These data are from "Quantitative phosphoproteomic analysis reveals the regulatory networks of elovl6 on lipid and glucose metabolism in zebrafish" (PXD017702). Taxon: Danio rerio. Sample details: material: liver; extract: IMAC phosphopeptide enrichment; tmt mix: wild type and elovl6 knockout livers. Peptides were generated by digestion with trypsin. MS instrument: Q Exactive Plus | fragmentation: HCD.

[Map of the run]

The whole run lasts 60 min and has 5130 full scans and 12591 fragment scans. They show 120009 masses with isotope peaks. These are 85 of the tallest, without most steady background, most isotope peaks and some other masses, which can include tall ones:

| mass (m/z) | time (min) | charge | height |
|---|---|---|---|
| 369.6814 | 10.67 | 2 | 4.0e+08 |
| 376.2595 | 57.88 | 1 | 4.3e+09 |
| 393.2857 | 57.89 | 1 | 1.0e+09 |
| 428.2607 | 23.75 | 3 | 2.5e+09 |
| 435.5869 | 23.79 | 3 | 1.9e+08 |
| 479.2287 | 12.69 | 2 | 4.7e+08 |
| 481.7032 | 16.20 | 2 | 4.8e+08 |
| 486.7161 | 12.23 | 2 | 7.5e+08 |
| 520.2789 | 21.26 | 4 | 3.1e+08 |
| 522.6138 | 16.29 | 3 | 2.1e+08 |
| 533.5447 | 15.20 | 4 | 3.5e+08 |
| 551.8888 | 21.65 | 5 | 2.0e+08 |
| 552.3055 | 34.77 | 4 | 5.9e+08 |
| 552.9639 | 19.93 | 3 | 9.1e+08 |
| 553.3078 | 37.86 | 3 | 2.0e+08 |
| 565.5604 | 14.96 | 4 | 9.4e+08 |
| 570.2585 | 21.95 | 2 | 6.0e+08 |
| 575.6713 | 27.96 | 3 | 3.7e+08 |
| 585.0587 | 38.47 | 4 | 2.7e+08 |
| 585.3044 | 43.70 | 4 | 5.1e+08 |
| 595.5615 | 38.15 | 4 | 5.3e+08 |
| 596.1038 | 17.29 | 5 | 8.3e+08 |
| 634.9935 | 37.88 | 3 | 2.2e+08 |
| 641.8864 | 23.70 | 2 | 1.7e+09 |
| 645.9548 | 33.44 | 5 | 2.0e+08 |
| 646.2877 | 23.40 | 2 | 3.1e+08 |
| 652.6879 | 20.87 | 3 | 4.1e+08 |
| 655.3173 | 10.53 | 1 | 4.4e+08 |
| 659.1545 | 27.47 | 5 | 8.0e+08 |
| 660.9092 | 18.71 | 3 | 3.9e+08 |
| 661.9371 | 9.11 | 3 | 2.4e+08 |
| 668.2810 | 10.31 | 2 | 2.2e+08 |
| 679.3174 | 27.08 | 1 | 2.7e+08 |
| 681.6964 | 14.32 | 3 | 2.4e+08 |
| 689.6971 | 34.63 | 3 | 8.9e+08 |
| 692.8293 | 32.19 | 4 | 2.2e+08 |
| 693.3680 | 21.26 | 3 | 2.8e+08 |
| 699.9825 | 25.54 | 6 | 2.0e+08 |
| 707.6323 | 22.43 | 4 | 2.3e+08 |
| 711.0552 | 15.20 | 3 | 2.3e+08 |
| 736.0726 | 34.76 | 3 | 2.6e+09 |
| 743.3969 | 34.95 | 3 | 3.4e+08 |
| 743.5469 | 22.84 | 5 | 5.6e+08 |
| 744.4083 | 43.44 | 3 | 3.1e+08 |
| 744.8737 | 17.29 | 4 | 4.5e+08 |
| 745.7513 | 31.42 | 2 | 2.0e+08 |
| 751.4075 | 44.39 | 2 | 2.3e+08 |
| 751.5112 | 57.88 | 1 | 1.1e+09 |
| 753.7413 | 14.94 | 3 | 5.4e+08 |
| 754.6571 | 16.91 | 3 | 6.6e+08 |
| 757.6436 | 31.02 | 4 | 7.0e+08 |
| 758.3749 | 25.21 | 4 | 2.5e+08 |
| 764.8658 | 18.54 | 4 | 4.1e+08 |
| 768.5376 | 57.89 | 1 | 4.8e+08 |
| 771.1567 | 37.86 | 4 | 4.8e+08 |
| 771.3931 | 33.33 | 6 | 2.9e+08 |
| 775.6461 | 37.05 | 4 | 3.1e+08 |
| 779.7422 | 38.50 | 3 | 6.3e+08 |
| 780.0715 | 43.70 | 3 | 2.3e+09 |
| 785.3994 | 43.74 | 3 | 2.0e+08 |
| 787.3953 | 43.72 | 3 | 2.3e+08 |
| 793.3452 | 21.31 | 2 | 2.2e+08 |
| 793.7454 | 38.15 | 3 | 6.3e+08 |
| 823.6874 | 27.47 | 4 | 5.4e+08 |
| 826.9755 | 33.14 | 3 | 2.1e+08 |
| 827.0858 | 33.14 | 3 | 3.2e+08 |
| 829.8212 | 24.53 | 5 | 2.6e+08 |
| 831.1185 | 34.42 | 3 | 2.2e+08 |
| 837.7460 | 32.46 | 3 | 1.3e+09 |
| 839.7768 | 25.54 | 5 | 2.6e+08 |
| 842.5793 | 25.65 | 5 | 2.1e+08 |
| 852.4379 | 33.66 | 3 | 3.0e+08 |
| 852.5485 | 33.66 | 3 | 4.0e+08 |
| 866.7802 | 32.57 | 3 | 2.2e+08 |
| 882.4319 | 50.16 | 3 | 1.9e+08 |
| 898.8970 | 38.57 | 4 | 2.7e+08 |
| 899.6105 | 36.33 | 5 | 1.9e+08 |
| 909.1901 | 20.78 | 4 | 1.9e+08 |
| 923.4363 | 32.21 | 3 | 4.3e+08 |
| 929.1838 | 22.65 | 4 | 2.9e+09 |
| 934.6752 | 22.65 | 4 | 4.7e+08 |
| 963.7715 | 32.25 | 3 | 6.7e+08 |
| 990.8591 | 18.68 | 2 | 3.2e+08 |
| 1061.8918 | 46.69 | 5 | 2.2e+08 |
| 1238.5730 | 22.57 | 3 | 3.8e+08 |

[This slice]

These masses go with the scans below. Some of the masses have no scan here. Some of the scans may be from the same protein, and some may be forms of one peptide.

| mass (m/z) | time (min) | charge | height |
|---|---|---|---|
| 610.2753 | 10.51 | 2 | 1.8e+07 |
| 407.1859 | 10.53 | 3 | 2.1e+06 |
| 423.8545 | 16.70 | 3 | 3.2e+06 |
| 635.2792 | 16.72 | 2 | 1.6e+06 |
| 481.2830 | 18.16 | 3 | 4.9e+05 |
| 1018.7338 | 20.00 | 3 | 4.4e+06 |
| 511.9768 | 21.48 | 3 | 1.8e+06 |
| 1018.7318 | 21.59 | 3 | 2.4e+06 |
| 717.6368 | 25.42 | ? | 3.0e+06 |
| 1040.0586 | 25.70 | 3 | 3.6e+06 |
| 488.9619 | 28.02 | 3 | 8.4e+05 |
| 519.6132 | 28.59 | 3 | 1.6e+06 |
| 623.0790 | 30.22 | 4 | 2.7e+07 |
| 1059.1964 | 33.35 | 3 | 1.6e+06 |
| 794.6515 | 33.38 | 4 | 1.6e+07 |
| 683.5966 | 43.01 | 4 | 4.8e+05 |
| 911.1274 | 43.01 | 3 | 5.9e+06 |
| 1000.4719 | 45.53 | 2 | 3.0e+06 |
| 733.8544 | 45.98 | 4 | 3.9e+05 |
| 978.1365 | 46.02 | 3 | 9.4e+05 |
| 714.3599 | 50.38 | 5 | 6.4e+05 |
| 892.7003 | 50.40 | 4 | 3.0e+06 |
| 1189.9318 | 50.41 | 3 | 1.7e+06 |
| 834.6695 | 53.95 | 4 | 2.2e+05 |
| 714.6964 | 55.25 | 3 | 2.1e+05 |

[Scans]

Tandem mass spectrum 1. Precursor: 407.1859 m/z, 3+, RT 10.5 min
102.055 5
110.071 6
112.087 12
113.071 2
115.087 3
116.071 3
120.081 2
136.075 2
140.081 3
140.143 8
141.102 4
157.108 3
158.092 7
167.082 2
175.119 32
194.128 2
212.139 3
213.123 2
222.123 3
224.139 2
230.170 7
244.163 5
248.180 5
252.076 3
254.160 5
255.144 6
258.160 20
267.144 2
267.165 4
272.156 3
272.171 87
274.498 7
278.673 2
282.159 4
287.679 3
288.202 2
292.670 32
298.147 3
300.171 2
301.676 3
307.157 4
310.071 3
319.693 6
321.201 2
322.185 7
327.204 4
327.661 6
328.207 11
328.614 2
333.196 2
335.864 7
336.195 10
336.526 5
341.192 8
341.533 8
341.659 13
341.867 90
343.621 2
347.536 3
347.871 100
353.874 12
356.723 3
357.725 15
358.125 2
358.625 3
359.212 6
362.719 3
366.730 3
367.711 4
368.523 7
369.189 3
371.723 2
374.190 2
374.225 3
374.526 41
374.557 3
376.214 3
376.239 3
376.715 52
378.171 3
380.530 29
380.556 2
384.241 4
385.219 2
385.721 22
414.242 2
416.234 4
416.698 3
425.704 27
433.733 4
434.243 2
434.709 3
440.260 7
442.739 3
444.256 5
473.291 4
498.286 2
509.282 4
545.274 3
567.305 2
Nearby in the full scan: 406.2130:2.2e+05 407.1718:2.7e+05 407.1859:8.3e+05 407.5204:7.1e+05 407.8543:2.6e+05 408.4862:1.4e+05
Assignments: 102.055 -> immonium E | 112.087 -> immonium R-NH3 | 157.108 -> y1-H2O | 158.092 -> y1-NH3 | 175.119 -> y1 | 230.170 -> whole tag | 254.160 -> y2-H2O | 255.144 -> y2-NH3 | 258.160 -> b2²⁺ | 272.171 -> y2 | 292.670 -> b3-H3PO4²⁺ | 341.192 -> y3-H3PO4 | 341.659 -> b3²⁺ | 359.212 -> b1 | 374.526 -> p-H3PO4³⁺ | 425.704 -> b5-H3PO4²⁺ | 440.260 -> y4-H3PO4 | 498.286 -> b2-NH3
Top hit: (+229.16)-ERS(+79.97)VS(+79.97)PR
Confidence: probable
Could also be: none found
Source protein: Zona occludens protein 1 (tjp1a, A0A8M2BG85)

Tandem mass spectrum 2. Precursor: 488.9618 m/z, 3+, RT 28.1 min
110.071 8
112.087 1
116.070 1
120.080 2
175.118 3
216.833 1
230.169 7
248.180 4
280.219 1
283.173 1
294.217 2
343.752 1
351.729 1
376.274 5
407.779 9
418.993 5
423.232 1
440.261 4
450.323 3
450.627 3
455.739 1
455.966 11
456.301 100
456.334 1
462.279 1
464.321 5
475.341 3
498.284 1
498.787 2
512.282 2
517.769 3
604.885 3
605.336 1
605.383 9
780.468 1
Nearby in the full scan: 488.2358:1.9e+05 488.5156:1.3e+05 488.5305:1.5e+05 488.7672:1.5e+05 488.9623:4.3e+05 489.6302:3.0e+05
Assignments: 112.087 -> immonium R-NH3 | 175.118 -> y1 | 230.169 -> whole tag | 294.217 -> b1²⁺ | 343.752 -> b2²⁺ | 407.779 -> b3²⁺ | 440.261 -> y4-H3PO4 | 456.301 -> p-H3PO4³⁺ | 464.321 -> b4²⁺ | 780.468 -> y7-H3PO4
Top hit: (+229.16)-K(+229.16)VQIPVS(+79.97)R
Confidence: possible
Could also be: none found
Source protein: Zona occludens protein 1 (tjp1a, A0A8M2BG85), if the peptide is right

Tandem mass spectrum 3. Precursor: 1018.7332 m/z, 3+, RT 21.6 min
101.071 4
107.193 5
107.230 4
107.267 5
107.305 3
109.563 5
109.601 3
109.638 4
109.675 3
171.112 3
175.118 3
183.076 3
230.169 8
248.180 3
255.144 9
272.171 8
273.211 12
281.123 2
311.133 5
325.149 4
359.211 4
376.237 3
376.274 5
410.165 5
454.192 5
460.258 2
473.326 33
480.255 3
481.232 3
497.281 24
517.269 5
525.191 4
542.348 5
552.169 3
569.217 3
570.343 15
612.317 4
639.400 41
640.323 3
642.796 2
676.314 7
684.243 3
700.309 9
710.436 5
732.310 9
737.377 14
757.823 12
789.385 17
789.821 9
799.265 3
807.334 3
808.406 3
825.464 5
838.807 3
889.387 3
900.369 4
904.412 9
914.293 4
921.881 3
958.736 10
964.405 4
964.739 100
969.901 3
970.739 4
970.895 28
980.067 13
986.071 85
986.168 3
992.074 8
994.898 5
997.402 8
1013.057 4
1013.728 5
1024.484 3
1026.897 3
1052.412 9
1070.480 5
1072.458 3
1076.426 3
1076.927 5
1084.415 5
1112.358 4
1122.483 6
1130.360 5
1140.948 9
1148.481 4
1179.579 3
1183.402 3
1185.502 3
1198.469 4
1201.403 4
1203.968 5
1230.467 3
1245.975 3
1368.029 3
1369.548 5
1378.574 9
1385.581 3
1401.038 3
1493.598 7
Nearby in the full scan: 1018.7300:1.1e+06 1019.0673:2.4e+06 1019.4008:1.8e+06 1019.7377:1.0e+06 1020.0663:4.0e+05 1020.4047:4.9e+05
Assignments: 175.118 -> y1 | 230.169 -> whole tag | 255.144 -> y2-NH3 | 272.171 -> y2 | 359.211 -> b1 | 460.258 -> b2 | 480.255 -> y5-NH3 | 481.232 -> b6-H3PO4²⁺ | 497.281 -> y5 | 676.314 -> b4-H3PO4 | 732.310 -> b10-H3PO4²⁺ | 789.385 -> y7 | 789.821 -> b11-H3PO4²⁺ | 838.807 -> b11²⁺ | 904.412 -> y8 | 986.071 -> p-H3PO4³⁺ | 997.402 -> p-CH4SO³⁺ | 1013.057 -> p-NH3³⁺ | 1026.897 -> b15-H3PO4²⁺ | 1076.426 -> y18²⁺ | 1076.927 -> y18²⁺ iso1 | 1084.415 -> b16-H3PO4²⁺ | 1140.948 -> y19²⁺ | 1148.481 -> y10 | 1230.467 -> b18-H3PO4²⁺ | 1378.574 -> y12 | 1493.598 -> y13
Top hit: (+229.16)-ETM(+15.99)S(+79.97)EREEEDDTEEDDYEGPAPR
Confidence: probable
Could also be: none found
Source protein: Zona occludens protein 1 (tjp1a, A0A8M2BG85)

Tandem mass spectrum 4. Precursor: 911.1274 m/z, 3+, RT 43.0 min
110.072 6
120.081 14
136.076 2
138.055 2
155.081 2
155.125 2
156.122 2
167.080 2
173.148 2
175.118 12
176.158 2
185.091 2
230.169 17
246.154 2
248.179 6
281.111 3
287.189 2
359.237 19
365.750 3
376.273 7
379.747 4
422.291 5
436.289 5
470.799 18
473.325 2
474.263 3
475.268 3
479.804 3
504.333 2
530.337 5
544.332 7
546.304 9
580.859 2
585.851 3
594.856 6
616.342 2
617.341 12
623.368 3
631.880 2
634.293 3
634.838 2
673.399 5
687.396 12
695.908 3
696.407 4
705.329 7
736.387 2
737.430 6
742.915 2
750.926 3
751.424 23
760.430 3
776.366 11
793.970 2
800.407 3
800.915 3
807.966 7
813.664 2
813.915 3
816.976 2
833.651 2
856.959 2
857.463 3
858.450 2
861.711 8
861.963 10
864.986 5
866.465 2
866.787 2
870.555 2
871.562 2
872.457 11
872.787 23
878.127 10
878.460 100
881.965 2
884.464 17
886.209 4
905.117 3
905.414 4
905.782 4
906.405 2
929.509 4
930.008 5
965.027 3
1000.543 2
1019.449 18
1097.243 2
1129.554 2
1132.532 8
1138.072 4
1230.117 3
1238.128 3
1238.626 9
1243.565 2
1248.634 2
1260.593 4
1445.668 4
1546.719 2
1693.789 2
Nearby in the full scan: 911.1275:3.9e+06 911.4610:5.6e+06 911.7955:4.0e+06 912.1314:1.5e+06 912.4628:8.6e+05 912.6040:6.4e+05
Assignments: 120.081 -> immonium F | 175.118 -> y1 | 230.169 -> whole tag | 246.154 -> y2 | 287.189 -> b1 | 359.237 -> y3 | 379.747 -> b3²⁺ | 436.289 -> b4²⁺ | 470.799 -> b5-H3PO4²⁺ | 474.263 -> y4 | 544.332 -> b6-H3PO4²⁺ | 594.856 -> b7-H3PO4²⁺ | 623.368 -> b8-H3PO4²⁺ | 634.293 -> y5 | 634.838 -> b7-H2O²⁺ | 687.396 -> b9-H3PO4²⁺ | 705.329 -> y6 | 736.387 -> b9²⁺ | 751.424 -> b10-H3PO4²⁺ | 776.366 -> y7 | 800.407 -> b10²⁺ | 800.915 -> b10²⁺ iso1 | 807.966 -> b11-H3PO4²⁺ | 856.959 -> b11²⁺ | 857.463 -> b11²⁺ iso1 | 864.986 -> b12-H3PO4²⁺ | 871.562 -> b4 | 878.460 -> p-H3PO4³⁺ | 905.117 -> p-H2O³⁺ | 905.414 -> y8 | 929.509 -> b13-H3PO4²⁺ | 930.008 -> b13-H3PO4²⁺ iso1 | 965.027 -> b14-H3PO4²⁺ | 1000.543 -> b15-H3PO4²⁺ | 1019.449 -> y9 | 1129.554 -> b16²⁺ | 1132.532 -> y10 | 1138.072 -> b17-H3PO4²⁺ | 1243.565 -> y11-NH3 | 1260.593 -> y11 | 1445.668 -> y13 | 1546.719 -> y14 | 1693.789 -> y15
Top hit: (+229.16)-GNK(+229.16)LS(+79.97)FTGQQINEAAC(+57.02)DLAR
Confidence: confident
Could also be: none found
Source protein: Betaine--homocysteine S-methyltransferase 1 (bhmt, Q32LQ4)

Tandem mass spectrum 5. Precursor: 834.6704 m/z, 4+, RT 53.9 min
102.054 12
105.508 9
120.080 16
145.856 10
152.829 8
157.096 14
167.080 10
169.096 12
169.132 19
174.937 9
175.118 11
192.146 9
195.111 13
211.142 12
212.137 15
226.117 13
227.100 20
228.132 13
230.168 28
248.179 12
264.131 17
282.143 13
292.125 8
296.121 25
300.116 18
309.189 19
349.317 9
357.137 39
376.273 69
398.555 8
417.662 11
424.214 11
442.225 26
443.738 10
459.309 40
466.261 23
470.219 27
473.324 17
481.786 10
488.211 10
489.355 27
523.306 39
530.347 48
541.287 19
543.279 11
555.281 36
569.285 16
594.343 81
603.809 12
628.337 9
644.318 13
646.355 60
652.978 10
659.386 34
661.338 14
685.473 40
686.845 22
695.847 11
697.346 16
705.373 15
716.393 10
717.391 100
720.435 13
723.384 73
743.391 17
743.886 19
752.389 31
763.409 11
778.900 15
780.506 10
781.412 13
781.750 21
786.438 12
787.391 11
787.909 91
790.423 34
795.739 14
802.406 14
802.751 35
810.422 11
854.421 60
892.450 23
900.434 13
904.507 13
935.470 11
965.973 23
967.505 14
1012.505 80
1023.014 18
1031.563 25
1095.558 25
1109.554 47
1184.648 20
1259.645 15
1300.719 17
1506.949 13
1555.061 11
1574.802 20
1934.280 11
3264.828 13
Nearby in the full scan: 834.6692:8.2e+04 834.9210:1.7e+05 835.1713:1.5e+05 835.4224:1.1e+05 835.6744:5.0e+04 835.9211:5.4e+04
Assignments: 102.054 -> immonium E | 228.132 -> internal VGA | 230.168 -> whole tag | 264.131 -> internal PPS-H2O | 282.143 -> internal PPS | 300.116 -> internal PSD | 357.137 -> internal PSDG | 376.273 -> y1 | 459.309 -> y2-CH4SO | 466.261 -> internal PPSLA | 470.219 -> internal PSDGI | 523.306 -> y2 | 530.347 -> y3-CH4SO | 569.285 -> internal PSDGIV | 594.343 -> y3 | 646.355 -> b4 | 659.386 -> y4-CH4SO | 705.373 -> y4-H2O | 717.391 -> b5 | 723.384 -> y4 | 790.423 -> y5-CH4SO | 854.421 -> y5 | 967.505 -> y6 | 1012.505 -> b8-H3PO4 | 1031.563 -> y8-CH4SO | 1095.558 -> y8 | 1109.554 -> b9-H3PO4 | 1574.802 -> b14-H3PO4
Top hit: (+229.16)-TVTDAPES(+79.97)PPPSLAPSDGIVGALMEAM(+15.99)K(+229.16)
Confidence: probable
Could also be: none found
Source protein: WASP like actin nucleation promoting factor b (waslb, Q6NYX7)

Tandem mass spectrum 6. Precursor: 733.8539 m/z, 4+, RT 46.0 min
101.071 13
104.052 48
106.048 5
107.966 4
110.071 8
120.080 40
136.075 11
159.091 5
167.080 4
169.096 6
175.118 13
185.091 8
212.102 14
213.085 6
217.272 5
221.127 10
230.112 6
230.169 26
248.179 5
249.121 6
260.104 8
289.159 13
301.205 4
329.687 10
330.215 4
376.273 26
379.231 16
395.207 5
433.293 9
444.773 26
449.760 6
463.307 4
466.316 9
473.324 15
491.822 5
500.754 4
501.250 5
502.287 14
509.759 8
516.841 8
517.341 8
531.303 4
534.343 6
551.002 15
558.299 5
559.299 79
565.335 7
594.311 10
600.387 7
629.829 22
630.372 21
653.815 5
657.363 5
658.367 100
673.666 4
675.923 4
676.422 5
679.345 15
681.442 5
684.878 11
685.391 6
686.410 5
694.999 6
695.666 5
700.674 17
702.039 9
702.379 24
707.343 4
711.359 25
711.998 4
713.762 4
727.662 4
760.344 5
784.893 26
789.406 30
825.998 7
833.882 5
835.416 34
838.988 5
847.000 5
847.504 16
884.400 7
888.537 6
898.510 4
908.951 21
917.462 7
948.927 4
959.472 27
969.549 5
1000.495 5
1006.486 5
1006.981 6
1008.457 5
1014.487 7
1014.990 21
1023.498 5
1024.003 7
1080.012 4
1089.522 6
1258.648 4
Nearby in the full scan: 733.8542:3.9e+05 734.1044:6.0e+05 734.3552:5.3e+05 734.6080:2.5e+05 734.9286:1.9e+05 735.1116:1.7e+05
Assignments: 101.071 -> immonium Q | 104.052 -> immonium M | 120.080 -> immonium F | 136.075 -> immonium Y | 175.118 -> y1 | 212.102 -> internal QT-H2O | 221.127 -> internal TF-CO | 230.112 -> internal QT | 230.169 -> whole tag | 249.121 -> internal TF | 260.104 -> internal MQ | 289.159 -> y2 | 301.205 -> b1 | 444.773 -> y5²⁺ | 502.287 -> y6²⁺ | 531.303 -> a4 | 559.299 -> b4 | 594.311 -> y8-H3PO4²⁺ | 600.387 -> internal K(+229.16)LE | 629.829 -> y9-H3PO4²⁺ | 630.372 -> a5 | 658.367 -> b5 | 711.359 -> y10-H3PO4²⁺ | 760.344 -> y10²⁺ | 784.893 -> y11-H3PO4²⁺ | 789.406 -> b6 | 833.882 -> y11²⁺ | 835.416 -> y12-H3PO4²⁺ | 884.400 -> y12²⁺ | 888.537 -> y5 | 908.951 -> y13-H3PO4²⁺ | 917.462 -> b7 | 948.927 -> y13-H2O²⁺ | 959.472 -> y14-H3PO4²⁺ | 1000.495 -> b8-H2O | 1008.457 -> y14²⁺ | 1023.498 -> y15-H3PO4²⁺ | 1024.003 -> y15-H3PO4²⁺ iso1 | 1258.648 -> y9-H3PO4
Top hit: (+229.16)-AGSNVMQTFTFYAS(+79.97)DDK(+229.16)LENR
Confidence: confident
Could also be: none found
Source protein: Betaine--homocysteine S-methyltransferase 1 (bhmt, Q32LQ4)

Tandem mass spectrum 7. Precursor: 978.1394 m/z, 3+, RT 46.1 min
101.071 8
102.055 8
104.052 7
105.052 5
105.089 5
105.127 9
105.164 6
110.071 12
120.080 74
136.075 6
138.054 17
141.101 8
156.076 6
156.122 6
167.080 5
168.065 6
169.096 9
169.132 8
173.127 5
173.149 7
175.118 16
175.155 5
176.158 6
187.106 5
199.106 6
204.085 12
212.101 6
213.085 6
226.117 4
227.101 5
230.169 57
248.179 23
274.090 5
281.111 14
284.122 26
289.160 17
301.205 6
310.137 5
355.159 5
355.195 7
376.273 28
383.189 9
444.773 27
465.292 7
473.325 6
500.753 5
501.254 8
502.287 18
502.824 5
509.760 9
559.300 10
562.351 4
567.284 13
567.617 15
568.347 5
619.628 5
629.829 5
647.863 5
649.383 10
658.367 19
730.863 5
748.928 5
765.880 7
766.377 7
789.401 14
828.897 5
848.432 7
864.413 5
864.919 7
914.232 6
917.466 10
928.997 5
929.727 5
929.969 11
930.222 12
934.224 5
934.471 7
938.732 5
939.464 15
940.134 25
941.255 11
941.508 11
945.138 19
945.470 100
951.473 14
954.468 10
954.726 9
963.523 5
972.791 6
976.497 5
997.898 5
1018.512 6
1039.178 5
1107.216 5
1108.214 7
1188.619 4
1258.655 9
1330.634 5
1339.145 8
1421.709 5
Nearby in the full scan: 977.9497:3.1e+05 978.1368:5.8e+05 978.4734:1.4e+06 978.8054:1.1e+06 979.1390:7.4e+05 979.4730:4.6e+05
The same neutral mass as scan 6, in a different charge state and at about the same time. Shared peaks include scan 6's b4, b5, b6, b7, y1, y2, y5²⁺ and y6²⁺.
Assignments: 101.071 -> immonium Q | 102.055 -> immonium E | 104.052 -> immonium M | 120.080 -> immonium F | 136.075 -> immonium Y | 175.118 -> y1 | 230.169 -> whole tag | 289.160 -> y2 | 301.205 -> b1 | 444.773 -> y5²⁺ | 502.287 -> y6²⁺ | 559.300 -> b4 | 629.829 -> y9-H3PO4²⁺ | 658.367 -> b5 | 789.401 -> b6 | 917.466 -> b7 | 945.470 -> p-H3PO4³⁺ | 1018.512 -> b8 | 1258.655 -> y9-H3PO4 | 1421.709 -> y10-H3PO4
Top hit: (+229.16)-AGSNVMQTFTFYAS(+79.97)DDK(+229.16)LENR
Confidence: confident
Could also be: none found
Source protein: Betaine--homocysteine S-methyltransferase 1 (bhmt, Q32LQ4)

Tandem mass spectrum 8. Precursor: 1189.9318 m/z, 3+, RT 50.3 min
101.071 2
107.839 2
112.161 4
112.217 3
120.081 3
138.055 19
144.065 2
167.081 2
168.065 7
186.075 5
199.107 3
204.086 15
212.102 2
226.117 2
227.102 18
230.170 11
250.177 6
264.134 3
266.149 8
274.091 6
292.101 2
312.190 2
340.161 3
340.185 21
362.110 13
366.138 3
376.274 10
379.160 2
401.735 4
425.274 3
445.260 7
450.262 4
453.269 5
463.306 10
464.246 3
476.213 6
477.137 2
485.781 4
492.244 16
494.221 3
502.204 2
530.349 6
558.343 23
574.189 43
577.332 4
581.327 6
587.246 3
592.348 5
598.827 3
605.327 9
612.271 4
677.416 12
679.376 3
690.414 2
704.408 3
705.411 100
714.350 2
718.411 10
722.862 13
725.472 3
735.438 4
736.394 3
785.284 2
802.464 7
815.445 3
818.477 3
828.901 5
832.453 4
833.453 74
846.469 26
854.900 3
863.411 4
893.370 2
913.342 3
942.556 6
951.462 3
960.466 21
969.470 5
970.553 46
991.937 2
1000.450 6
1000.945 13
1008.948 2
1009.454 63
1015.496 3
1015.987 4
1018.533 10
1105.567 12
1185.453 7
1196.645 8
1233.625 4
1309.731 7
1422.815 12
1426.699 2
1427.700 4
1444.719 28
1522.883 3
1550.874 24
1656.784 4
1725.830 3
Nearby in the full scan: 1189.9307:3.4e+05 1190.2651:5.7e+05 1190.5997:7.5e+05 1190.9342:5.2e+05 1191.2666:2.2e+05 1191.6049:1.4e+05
Assignments: 101.071 -> immonium Q | 120.081 -> immonium F | 199.107 -> internal PE-CO | 212.102 -> internal PN | 226.117 -> internal QP | 227.102 -> internal PE | 230.170 -> whole tag | 266.149 -> internal PPA | 340.161 -> internal PNQ | 340.185 -> internal PEL | 362.110 -> internal PPS(+79.97) | 376.274 -> y1 | 445.260 -> b3 | 453.269 -> internal PELI | 463.306 -> y2 | 477.137 -> internal PS(+79.97)PD | 492.244 -> internal PPAPE | 530.349 -> a4 | 558.343 -> b4 | 574.189 -> internal PPS(+79.97)PD | 581.327 -> internal PELIQ | 592.348 -> y3 | 605.327 -> internal PPAPEL | 612.271 -> internal PNQSGQ | 677.416 -> a5 | 679.376 -> y4 | 705.411 -> b5 | 714.350 -> y12-NH3²⁺ | 722.862 -> y12²⁺ | 802.464 -> b6 | 815.445 -> y6-H2O | 828.901 -> y14²⁺ | 833.453 -> y6 | 863.411 -> y15-H3PO4²⁺ | 942.556 -> a8 | 960.466 -> y17-H3PO4²⁺ | 970.553 -> b8 | 1000.450 -> y17-H2O²⁺ | 1000.945 -> y17-NH3²⁺ | 1009.454 -> y17²⁺ | 1018.533 -> y8 | 1105.567 -> y9 | 1196.645 -> b10 | 1233.625 -> y10 | 1309.731 -> b11 | 1422.815 -> b12 | 1426.699 -> y12-H2O | 1427.700 -> y12-NH3 | 1444.719 -> y12 | 1522.883 -> a13 | 1550.874 -> b13 | 1656.784 -> y14 | 1725.830 -> y15-H3PO4
Top hit: (+229.16)-AGSLFPPAPELIQPPS(+79.97)PDPNQSGQPGSESK(+229.16)
Confidence: confident
Could also be: none found
Source protein: Zona occludens protein 1 (tjp1a, A0A8M2BG85)

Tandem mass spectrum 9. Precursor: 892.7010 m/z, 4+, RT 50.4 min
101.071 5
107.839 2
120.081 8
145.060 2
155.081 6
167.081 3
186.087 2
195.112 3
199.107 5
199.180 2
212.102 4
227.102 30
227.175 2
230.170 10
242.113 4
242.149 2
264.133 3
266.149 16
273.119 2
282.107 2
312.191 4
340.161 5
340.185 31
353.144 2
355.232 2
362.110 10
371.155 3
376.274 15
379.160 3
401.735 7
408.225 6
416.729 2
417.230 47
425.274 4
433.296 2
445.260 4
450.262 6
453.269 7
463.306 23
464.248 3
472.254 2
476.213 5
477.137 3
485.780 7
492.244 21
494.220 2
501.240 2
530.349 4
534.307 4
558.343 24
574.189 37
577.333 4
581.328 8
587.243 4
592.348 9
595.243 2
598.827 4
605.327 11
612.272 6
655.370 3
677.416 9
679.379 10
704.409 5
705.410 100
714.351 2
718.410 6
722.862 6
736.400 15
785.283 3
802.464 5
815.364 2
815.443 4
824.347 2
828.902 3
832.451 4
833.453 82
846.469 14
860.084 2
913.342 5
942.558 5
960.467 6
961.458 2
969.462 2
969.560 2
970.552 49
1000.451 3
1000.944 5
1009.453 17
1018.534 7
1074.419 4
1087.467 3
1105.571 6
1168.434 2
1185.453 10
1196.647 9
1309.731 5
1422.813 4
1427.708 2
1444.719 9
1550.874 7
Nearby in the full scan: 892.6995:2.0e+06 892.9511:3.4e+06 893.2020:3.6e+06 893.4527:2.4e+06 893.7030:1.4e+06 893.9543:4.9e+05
Same neutral mass as scan 8, at another charge and at about the same time. Recurring here: that scan's y4, y6, y8, y9, y12, y12²⁺, y14²⁺ and y17²⁺.
Assignments: 101.071 -> immonium Q | 120.081 -> immonium F | 145.060 -> internal GS | 155.081 -> internal PG | 186.087 -> internal GQ | 195.112 -> internal PP | 199.107 -> internal PE-CO | 199.180 -> internal LI-CO | 212.102 -> internal PN | 227.102 -> internal PE | 227.175 -> internal LI | 230.170 -> whole tag | 242.113 -> internal PGS | 242.149 -> internal IQ | 266.149 -> internal PPA | 273.119 -> internal QSG | 340.161 -> internal PNQ | 340.185 -> internal PEL | 355.232 -> internal LIQ | 362.110 -> internal PPS(+79.97) | 371.155 -> internal PGSE | 376.274 -> y1 | 408.225 -> y6-H2O²⁺ | 417.230 -> y6²⁺ | 445.260 -> b3 | 453.269 -> internal PELI | 463.306 -> y2 | 472.254 -> y7-H2O²⁺ | 477.137 -> internal PS(+79.97)PD | 492.244 -> internal PPAPE | 530.349 -> a4 | 558.343 -> b4 | 574.189 -> internal PPS(+79.97)PD | 581.328 -> internal PELIQ | 592.348 -> y3 | 605.327 -> internal PPAPEL | 612.272 -> internal PNQSGQ | 677.416 -> a5 | 679.379 -> y4 | 705.410 -> b5 | 714.351 -> y12-NH3²⁺ | 722.862 -> y12²⁺ | 736.400 -> y5 | 802.464 -> b6 | 815.443 -> y6-H2O | 828.902 -> y14²⁺ | 833.453 -> y6 | 942.558 -> a8 | 960.467 -> y17-H3PO4²⁺ | 970.552 -> b8 | 1000.451 -> y17-H2O²⁺ | 1000.944 -> y17-NH3²⁺ | 1009.453 -> y17²⁺ | 1018.534 -> y8 | 1105.571 -> y9 | 1196.647 -> b10 | 1309.731 -> b11 | 1422.813 -> b12 | 1444.719 -> y12 | 1550.874 -> b13
Top hit: (+229.16)-AGSLFPPAPELIQPPS(+79.97)PDPNQSGQPGSESK(+229.16)
Confidence: confident
Could also be: none found
Source protein: Zona occludens protein 1 (tjp1a, A0A8M2BG85)

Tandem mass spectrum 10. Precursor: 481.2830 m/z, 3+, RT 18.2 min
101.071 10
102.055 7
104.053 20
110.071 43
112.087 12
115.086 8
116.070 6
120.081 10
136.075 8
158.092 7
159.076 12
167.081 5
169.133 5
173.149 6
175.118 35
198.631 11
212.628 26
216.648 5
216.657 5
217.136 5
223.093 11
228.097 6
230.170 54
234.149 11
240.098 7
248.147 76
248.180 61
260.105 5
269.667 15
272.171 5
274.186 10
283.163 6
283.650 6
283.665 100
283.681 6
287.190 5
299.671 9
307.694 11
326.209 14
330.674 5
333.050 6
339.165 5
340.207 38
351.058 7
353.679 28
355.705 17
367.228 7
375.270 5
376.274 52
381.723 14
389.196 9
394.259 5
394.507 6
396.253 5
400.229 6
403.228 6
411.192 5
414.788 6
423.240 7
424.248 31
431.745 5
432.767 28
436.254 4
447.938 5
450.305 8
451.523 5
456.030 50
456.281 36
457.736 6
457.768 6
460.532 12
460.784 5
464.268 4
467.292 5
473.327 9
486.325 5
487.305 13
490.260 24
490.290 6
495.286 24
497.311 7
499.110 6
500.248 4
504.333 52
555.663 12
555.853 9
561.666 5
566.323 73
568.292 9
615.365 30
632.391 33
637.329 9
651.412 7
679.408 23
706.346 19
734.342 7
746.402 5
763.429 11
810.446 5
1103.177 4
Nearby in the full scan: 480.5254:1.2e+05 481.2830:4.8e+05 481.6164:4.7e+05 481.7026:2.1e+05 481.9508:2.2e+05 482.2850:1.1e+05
Assignments: 101.071 -> immonium Q | 104.053 -> immonium M | 110.071 -> immonium H | 212.628 -> b2²⁺ | 230.170 -> whole tag | 248.147 -> b3²⁺ | 260.105 -> internal MQ | 283.665 -> b4²⁺ | 287.190 -> b1 | 340.207 -> b5²⁺ | 376.274 -> y1 | 396.253 -> a2 | 424.248 -> b2 | 467.292 -> a3 | 486.325 -> y2-H2O | 487.305 -> y2-NH3 | 495.286 -> b3 | 504.333 -> y2 | 566.323 -> b4 | 615.365 -> y3-NH3 | 632.391 -> y3 | 651.412 -> a5 | 679.408 -> b5 | 746.402 -> y4-NH3 | 763.429 -> y4 | 810.446 -> b6
Top hit: (+229.16)-GHAALMQQK(+229.16)
Confidence: confident
Could also be: none found
Source protein: Betaine--homocysteine S-methyltransferase 1 (bhmt, Q32LQ4)

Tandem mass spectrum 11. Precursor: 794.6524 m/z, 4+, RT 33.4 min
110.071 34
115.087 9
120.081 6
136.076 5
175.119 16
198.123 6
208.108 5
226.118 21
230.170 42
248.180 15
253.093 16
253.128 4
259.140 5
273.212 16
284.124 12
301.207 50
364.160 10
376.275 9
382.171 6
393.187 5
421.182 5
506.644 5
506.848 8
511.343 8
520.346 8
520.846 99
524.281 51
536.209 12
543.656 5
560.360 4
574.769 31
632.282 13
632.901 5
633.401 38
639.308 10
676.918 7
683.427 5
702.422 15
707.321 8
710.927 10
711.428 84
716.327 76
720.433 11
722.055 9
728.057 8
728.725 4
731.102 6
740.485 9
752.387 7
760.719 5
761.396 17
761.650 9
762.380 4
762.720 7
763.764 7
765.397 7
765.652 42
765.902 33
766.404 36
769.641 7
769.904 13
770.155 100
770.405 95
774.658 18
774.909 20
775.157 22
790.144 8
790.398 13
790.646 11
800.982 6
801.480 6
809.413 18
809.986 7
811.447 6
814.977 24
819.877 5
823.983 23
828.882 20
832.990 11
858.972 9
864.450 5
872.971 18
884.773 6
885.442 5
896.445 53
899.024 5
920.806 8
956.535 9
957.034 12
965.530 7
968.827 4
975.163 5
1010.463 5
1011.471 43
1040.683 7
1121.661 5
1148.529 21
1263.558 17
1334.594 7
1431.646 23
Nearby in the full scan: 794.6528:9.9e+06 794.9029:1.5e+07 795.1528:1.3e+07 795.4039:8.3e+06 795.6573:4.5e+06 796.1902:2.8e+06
Assignments: 110.071 -> immonium H | 120.081 -> immonium F | 175.119 -> y1 | 198.123 -> internal PQ-CO | 226.118 -> internal PQ | 230.170 -> whole tag | 253.093 -> internal DH | 259.140 -> y2-NH3 | 273.212 -> a1 | 284.124 -> internal PAD | 301.207 -> b1 | 421.182 -> internal PADH | 511.343 -> b3 | 520.846 -> b6²⁺ | 524.281 -> y4 | 536.209 -> internal PADHD | 574.769 -> y10²⁺ | 632.282 -> y11²⁺ | 633.401 -> b8²⁺ | 639.308 -> y5 | 676.918 -> b9²⁺ | 683.427 -> b5 | 707.321 -> y13-H2O²⁺ | 711.428 -> b10-H3PO4²⁺ | 716.327 -> y13²⁺ | 740.485 -> internal PITAK(+229.16) | 752.387 -> y6 | 760.719 -> b17³⁺ | 770.155 -> p-H3PO4⁴⁺ | 770.405 -> p-H3PO4⁴⁺ iso1 | 790.144 -> p-H2O⁴⁺ | 790.398 -> p-NH3⁴⁺ | 790.646 -> p-NH3⁴⁺ iso1 | 809.413 -> y7 | 819.877 -> y15-H2O²⁺ | 823.983 -> b12-H3PO4²⁺ | 828.882 -> y15²⁺ | 864.450 -> b12-NH3²⁺ | 872.971 -> b12²⁺ | 884.773 -> b21³⁺ | 896.445 -> y8 | 1011.471 -> y9 | 1040.683 -> b6 | 1148.529 -> y10 | 1263.558 -> y11 | 1334.594 -> y12 | 1431.646 -> y13
Top hit: (+229.16)-APITAK(+229.16)PQSS(+79.97)PQPADHDSGLDTFTR
Confidence: probable
Could also be: none found
Source protein: Zona occludens protein 1 (tjp1a, A0A8M2BG85)

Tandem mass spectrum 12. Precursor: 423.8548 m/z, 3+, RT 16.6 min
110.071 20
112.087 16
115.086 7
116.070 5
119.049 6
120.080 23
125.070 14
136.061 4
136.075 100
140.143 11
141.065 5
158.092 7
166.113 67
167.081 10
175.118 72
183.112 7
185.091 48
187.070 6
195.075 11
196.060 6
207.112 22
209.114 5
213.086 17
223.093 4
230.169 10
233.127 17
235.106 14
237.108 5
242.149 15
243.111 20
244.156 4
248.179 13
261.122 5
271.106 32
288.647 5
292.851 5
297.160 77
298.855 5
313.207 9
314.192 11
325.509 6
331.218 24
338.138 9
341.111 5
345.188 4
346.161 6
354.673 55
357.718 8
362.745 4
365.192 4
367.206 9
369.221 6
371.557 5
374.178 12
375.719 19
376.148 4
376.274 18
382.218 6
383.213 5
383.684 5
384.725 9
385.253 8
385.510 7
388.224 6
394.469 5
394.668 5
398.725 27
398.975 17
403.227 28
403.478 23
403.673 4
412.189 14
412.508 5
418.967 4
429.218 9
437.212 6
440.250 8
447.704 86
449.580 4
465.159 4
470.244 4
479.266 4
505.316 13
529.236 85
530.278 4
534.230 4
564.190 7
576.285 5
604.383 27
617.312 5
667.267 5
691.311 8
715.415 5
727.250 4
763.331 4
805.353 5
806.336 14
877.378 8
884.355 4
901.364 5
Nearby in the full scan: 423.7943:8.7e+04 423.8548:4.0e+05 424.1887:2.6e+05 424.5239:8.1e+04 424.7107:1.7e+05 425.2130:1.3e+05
Assignments: 112.087 -> immonium R-NH3 | 120.080 -> immonium F | 136.075 -> immonium Y | 158.092 -> y1-NH3 | 166.113 -> y2²⁺ | 175.118 -> y1 | 185.091 -> a2 | 187.070 -> internal AD | 195.075 -> b2-H2O | 207.112 -> internal YA-CO | 213.086 -> b2 | 233.127 -> internal PY-CO | 235.106 -> internal YA | 261.122 -> internal PY | 288.647 -> y4-NH3²⁺ | 297.160 -> y4²⁺ | 313.207 -> y2-H2O | 314.192 -> y2-NH3 | 331.218 -> y2 | 346.161 -> y5-NH3²⁺ | 354.673 -> y5²⁺ | 376.148 -> b3 | 385.510 -> y9³⁺ | 403.673 -> y6-NH3²⁺ | 412.189 -> y6²⁺ | 429.218 -> y3-NH3 | 447.704 -> y7²⁺ | 465.159 -> internal YADD | 529.236 -> y8²⁺ | 534.230 -> internal DFDR | 576.285 -> y4-NH3 | 691.311 -> y5-NH3 | 805.353 -> y6-H2O | 806.336 -> y6-NH3 | 877.378 -> y7-NH3
Top hit: DPYADDFDRR
Confidence: confident
Could also be: none found
Source protein: Protein transport protein sec16 (sec16a, A0A8M3B225)

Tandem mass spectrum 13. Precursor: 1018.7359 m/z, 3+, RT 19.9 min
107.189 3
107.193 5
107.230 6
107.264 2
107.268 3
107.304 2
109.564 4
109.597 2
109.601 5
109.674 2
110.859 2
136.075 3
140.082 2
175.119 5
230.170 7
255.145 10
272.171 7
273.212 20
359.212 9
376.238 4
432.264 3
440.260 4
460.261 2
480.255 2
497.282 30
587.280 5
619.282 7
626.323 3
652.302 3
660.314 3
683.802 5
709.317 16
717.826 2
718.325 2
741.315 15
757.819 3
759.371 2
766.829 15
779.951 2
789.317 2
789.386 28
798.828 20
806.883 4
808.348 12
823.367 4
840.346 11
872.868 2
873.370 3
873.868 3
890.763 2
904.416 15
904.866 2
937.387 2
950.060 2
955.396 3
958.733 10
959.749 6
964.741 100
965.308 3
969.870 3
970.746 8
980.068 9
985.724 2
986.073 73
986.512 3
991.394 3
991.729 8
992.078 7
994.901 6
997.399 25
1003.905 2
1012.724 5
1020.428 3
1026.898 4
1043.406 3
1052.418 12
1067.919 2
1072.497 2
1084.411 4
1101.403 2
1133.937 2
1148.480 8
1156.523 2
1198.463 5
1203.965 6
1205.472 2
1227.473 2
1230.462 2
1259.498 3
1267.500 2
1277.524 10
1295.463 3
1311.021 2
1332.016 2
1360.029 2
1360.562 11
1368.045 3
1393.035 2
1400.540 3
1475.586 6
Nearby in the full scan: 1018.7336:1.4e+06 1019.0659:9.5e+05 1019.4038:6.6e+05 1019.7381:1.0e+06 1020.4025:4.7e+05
Same precursor as scan 3, but 2 min earlier. A modification may sit on another residue here, which would move the fragments between the two sites. Recurring here: that scan's b1, b2, y1, y2, y5, y7, y8 and y10.
Assignments: 136.075 -> immonium Y | 175.119 -> y1 | 230.170 -> whole tag | 255.145 -> y2-NH3 | 272.171 -> y2 | 359.212 -> b1 | 432.264 -> a2 | 440.260 -> y4 | 460.261 -> b2 | 480.255 -> y5-NH3 | 497.282 -> y5 | 619.282 -> b8²⁺ | 626.323 -> y6 | 683.802 -> b9²⁺ | 741.315 -> b10²⁺ | 759.371 -> b5-CH4SO | 789.386 -> y7 | 798.828 -> b11²⁺ | 823.367 -> b5 | 840.346 -> b12-H3PO4²⁺ | 904.416 -> y8 | 904.866 -> b13-H3PO4²⁺ | 986.073 -> p-H3PO4³⁺ | 997.399 -> p-CH4SO³⁺ | 1012.724 -> p-H2O³⁺ | 1026.898 -> b15-H3PO4²⁺ | 1084.411 -> b16-H3PO4²⁺ | 1148.480 -> y10 | 1230.462 -> b18-H3PO4²⁺ | 1277.524 -> y11 | 1360.562 -> y12-H3PO4 | 1475.586 -> y13-H3PO4
Top hit: (+229.16)-ETM(+15.99)SEREEEDDT(+79.97)EEDDYEGPAPR
Confidence: confident
Could also be: none found
Source protein: Zona occludens protein 1 (tjp1a, A0A8M2BG85)

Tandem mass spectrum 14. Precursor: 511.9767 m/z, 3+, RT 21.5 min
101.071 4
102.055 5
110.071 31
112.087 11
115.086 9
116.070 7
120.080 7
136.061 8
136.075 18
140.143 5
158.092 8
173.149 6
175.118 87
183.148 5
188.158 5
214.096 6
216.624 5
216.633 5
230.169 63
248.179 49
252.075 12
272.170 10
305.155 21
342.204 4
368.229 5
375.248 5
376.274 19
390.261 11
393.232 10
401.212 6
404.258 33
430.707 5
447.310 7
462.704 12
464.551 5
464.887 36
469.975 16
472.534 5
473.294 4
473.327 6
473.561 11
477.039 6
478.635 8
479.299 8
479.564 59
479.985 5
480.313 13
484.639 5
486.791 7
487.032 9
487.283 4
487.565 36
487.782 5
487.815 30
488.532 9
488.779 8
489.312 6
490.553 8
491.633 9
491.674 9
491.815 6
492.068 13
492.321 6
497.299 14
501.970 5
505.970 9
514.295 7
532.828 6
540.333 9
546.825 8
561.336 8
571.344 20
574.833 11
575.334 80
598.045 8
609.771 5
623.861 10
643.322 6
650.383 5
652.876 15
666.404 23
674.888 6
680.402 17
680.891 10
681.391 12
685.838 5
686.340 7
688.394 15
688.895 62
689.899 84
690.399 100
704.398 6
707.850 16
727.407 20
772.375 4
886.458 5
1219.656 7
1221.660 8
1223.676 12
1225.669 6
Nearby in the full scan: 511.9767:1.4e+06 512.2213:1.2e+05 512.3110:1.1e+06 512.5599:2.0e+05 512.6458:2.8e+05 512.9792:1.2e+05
Assignments: 112.087 -> immonium R-NH3 | 136.075 -> immonium Y | 158.092 -> y1-NH3 | 175.118 -> y1 | 230.169 -> whole tag | 368.229 -> y3-NH3 | 393.232 -> b1 | 404.258 -> b3²⁺ | 505.970 -> p-H2O³⁺ | 546.825 -> b6²⁺ | 571.344 -> y9²⁺ | 575.334 -> b7²⁺ | 623.861 -> b8²⁺ | 680.402 -> b9²⁺ | 727.407 -> y7
Top hit: (+229.16)-YGK(+229.16)PTSGPIR
Confidence: confident
Could also be: none found
Source protein: Zona occludens protein 1 (tjp1a, A0A8M2BG85)

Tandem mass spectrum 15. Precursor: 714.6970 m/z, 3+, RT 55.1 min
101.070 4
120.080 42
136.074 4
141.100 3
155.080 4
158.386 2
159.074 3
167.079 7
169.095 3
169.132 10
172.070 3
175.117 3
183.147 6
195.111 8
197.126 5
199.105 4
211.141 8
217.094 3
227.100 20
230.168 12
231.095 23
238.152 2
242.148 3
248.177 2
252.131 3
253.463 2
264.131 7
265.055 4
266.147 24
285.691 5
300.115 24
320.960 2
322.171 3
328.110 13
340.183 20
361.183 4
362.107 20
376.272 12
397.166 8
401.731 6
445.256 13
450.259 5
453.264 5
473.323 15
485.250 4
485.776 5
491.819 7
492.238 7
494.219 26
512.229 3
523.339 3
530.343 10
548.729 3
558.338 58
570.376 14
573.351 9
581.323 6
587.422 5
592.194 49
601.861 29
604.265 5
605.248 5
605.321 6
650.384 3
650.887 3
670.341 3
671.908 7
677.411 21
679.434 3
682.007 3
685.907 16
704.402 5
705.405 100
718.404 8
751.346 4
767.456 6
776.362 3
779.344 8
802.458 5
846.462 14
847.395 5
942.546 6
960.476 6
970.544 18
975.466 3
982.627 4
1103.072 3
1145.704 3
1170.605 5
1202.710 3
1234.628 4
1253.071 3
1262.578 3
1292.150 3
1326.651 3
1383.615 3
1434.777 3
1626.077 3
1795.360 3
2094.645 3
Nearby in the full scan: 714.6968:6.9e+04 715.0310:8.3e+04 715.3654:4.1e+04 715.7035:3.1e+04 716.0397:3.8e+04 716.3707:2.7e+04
Compared with scan 8, this peptide measures about 1425.70 Da lighter. Shared peaks include scan 8's b3, b4, b5, b6 and b8.
Assignments: 101.070 -> immonium Q | 120.080 -> immonium F | 230.168 -> whole tag | 231.095 -> y2 | 266.147 -> internal PPA | 300.115 -> y3-H3PO4 | 322.171 -> internal PEL-H2O | 340.183 -> internal PEL | 362.107 -> internal PPS(+79.97) | 397.166 -> y4-H3PO4 | 445.256 -> b3 | 453.264 -> internal PELI | 492.238 -> internal PPAPE | 494.219 -> y5-H3PO4 | 530.343 -> a4 | 558.338 -> b4 | 581.323 -> internal PELIQ | 592.194 -> y5 | 605.321 -> internal PPAPEL | 677.411 -> a5 | 705.405 -> b5 | 802.458 -> b6 | 942.546 -> a8 | 970.544 -> b8
Top hit: (+229.16)-AGSLFPPAPELIQPPS(+79.97)PD
Confidence: confident
Could also be: none found
Source protein: Zona occludens protein 1 (tjp1a, A0A8M2BG85)

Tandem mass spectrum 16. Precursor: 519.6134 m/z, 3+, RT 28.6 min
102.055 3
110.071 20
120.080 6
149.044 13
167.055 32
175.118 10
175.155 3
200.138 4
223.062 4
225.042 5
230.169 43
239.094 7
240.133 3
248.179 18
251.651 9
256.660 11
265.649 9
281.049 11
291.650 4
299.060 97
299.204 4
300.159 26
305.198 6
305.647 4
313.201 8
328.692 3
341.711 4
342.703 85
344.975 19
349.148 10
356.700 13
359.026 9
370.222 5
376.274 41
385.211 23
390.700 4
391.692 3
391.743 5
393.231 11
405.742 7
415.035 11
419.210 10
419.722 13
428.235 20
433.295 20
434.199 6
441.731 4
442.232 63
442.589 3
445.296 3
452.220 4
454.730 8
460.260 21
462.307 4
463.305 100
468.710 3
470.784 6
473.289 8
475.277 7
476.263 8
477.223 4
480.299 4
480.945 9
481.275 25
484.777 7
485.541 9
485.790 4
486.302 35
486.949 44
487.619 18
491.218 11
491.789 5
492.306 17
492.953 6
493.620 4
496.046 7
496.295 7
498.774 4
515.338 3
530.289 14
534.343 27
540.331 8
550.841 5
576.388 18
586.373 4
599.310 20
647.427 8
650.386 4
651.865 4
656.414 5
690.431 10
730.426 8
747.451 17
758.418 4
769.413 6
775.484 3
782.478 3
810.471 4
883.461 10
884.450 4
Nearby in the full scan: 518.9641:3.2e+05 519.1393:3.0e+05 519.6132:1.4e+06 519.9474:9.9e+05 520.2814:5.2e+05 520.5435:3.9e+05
Assignments: 110.071 -> immonium H | 230.169 -> whole tag | 265.649 -> b2²⁺ | 300.159 -> b3-H3PO4²⁺ | 349.148 -> b3²⁺ | 356.700 -> b4-H3PO4²⁺ | 376.274 -> y1 | 385.211 -> b5-H3PO4²⁺ | 393.231 -> b1 | 434.199 -> b5²⁺ | 442.232 -> b6-H3PO4²⁺ | 445.296 -> y2-H2O | 463.305 -> y2 | 486.949 -> p-H3PO4³⁺ | 491.218 -> b6²⁺ | 498.774 -> b7-H3PO4²⁺ | 530.289 -> b2 | 576.388 -> y3 | 599.310 -> b3-H3PO4 | 690.431 -> y4 | 730.426 -> y5-NH3 | 747.451 -> y5 | 769.413 -> b5-H3PO4 | 883.461 -> b6-H3PO4
Top hit: (+229.16)-YHS(+79.97)LGNISK(+229.16)
Confidence: confident
Could also be: none found
Source protein: Zmp:0000000529 (zmp:0000000529, E7F1C9)

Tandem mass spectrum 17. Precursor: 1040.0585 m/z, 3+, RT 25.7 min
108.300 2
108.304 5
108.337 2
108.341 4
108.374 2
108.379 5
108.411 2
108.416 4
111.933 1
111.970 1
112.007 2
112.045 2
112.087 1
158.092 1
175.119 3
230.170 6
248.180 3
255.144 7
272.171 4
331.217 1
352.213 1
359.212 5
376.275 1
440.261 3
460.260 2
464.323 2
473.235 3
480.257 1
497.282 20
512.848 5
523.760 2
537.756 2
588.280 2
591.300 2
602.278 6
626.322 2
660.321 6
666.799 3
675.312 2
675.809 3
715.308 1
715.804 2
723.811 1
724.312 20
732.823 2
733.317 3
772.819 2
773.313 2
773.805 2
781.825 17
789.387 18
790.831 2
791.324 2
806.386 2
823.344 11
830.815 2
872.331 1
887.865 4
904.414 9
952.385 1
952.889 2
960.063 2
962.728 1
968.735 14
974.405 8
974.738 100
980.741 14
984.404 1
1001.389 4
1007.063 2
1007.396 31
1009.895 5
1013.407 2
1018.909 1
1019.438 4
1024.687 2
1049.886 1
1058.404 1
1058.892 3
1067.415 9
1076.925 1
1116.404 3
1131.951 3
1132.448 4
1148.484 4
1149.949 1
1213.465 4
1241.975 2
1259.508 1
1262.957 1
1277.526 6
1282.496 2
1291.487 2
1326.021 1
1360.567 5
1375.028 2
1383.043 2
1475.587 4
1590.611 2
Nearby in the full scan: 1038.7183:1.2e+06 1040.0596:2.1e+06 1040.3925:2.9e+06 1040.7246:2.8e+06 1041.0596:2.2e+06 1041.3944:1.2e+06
Compared with scan 13, the neutral mass is about 63.97 Da heavier. The peaks in common include scan 13's y2, y4, y5, y6, y7, y8, y10 and y11. Moved by the same mass, divided by the ion's charge: scan 13's b11²⁺ to 830.815.
Assignments: 112.087 -> immonium R-NH3 | 158.092 -> y1-NH3 | 175.119 -> y1 | 230.170 -> whole tag | 255.144 -> y2-NH3 | 272.171 -> y2 | 331.217 -> a1 | 359.212 -> b1 | 440.261 -> y4 | 460.260 -> b2 | 473.235 -> b6-H3PO4²⁺ | 480.257 -> y5-NH3 | 497.282 -> y5 | 537.756 -> b7-H3PO4²⁺ | 591.300 -> b3 | 602.278 -> b8-H3PO4²⁺ | 626.322 -> y6 | 660.321 -> b4-H3PO4 | 666.799 -> b9-H3PO4²⁺ | 724.312 -> b10-H3PO4²⁺ | 781.825 -> b11-H3PO4²⁺ | 789.387 -> y7 | 830.815 -> b11²⁺ | 872.331 -> b12-H3PO4²⁺ | 904.414 -> y8 | 1007.396 -> p-H3PO4³⁺ | 1019.438 -> y9 | 1058.892 -> b15-H3PO4²⁺ | 1116.404 -> y18²⁺ | 1131.951 -> y19-H3PO4²⁺ | 1132.448 -> y19-H3PO4²⁺ iso1 | 1148.484 -> y10 | 1259.508 -> y11-H2O | 1277.526 -> y11 | 1360.567 -> y12-H3PO4 | 1475.587 -> y13-H3PO4 | 1590.611 -> y14-H3PO4
Top hit: (+229.16)-ETMS(+79.97)EREEEDDT(+79.97)EEDDYEGPAPR
Confidence: confident
Could also be: none found
Source protein: Zona occludens protein 1 (tjp1a, A0A8M2BG85)

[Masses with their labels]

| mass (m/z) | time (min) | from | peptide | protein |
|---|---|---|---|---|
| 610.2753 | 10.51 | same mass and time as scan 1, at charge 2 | (+229.16)-ERS(+79.97)VS(+79.97)PR | tjp1a |
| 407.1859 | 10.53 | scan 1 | (+229.16)-ERS(+79.97)VS(+79.97)PR | tjp1a |
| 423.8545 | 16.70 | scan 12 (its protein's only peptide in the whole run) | DPYADDFDRR | sec16a (rests on one peptide) |
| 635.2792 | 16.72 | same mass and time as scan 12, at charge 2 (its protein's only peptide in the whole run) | DPYADDFDRR | sec16a (rests on one peptide) |
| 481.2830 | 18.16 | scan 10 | (+229.16)-GHAALMQQK(+229.16) | bhmt |
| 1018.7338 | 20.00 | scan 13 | (+229.16)-ETM(+15.99)SEREEEDDT(+79.97)EEDDYEGPAPR | tjp1a |
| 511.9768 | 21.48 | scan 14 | (+229.16)-YGK(+229.16)PTSGPIR | tjp1a |
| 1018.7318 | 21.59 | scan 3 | (+229.16)-ETM(+15.99)S(+79.97)EREEEDDTEEDDYEGPAPR | tjp1a |
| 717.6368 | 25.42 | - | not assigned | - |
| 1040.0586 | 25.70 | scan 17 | (+229.16)-ETMS(+79.97)EREEEDDT(+79.97)EEDDYEGPAPR | tjp1a |
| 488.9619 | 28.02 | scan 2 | (+229.16)-K(+229.16)VQIPVS(+79.97)R (uncertain) | tjp1a, if the peptide is right |
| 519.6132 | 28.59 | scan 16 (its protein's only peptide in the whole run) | (+229.16)-YHS(+79.97)LGNISK(+229.16) | Zmp:0000000529 (E7F1C9) (rests on one peptide) |
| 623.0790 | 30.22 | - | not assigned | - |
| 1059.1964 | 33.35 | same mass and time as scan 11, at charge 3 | (+229.16)-APITAK(+229.16)PQSS(+79.97)PQPADHDSGLDTFTR | tjp1a |
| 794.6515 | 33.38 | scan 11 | (+229.16)-APITAK(+229.16)PQSS(+79.97)PQPADHDSGLDTFTR | tjp1a |
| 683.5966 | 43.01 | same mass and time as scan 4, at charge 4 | (+229.16)-GNK(+229.16)LS(+79.97)FTGQQINEAAC(+57.02)DLAR | bhmt |
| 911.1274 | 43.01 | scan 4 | (+229.16)-GNK(+229.16)LS(+79.97)FTGQQINEAAC(+57.02)DLAR | bhmt |
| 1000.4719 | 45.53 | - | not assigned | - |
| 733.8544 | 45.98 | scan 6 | (+229.16)-AGSNVMQTFTFYAS(+79.97)DDK(+229.16)LENR | bhmt |
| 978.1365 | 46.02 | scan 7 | (+229.16)-AGSNVMQTFTFYAS(+79.97)DDK(+229.16)LENR | bhmt |
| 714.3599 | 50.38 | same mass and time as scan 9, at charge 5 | (+229.16)-AGSLFPPAPELIQPPS(+79.97)PDPNQSGQPGSESK(+229.16) | tjp1a |
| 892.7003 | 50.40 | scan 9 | (+229.16)-AGSLFPPAPELIQPPS(+79.97)PDPNQSGQPGSESK(+229.16) | tjp1a |
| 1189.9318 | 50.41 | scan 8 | (+229.16)-AGSLFPPAPELIQPPS(+79.97)PDPNQSGQPGSESK(+229.16) | tjp1a |
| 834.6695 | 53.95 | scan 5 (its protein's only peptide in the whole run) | (+229.16)-TVTDAPES(+79.97)PPPSLAPSDGIVGALMEAM(+15.99)K(+229.16) | waslb (rests on one peptide) |
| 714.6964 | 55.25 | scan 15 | (+229.16)-AGSLFPPAPELIQPPS(+79.97)PD | tjp1a |

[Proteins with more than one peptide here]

- Scans 1, 3, 8, 9, 11, 13, 14, 15 and 17: 6 peptides of Zona occludens protein 1 (tjp1a, A0A8M2BG85). These scans cover residues 198-220, 248-254, 1045-1074, 1183-1192 and 1524-1548 of its 1722 residues. Scan 2 may belong here too.
- Scans 4, 6, 7 and 10: 3 peptides of Betaine--homocysteine S-methyltransferase 1 (bhmt, Q32LQ4). These scans cover residues 63-103 and 373-381 of its 400 residues.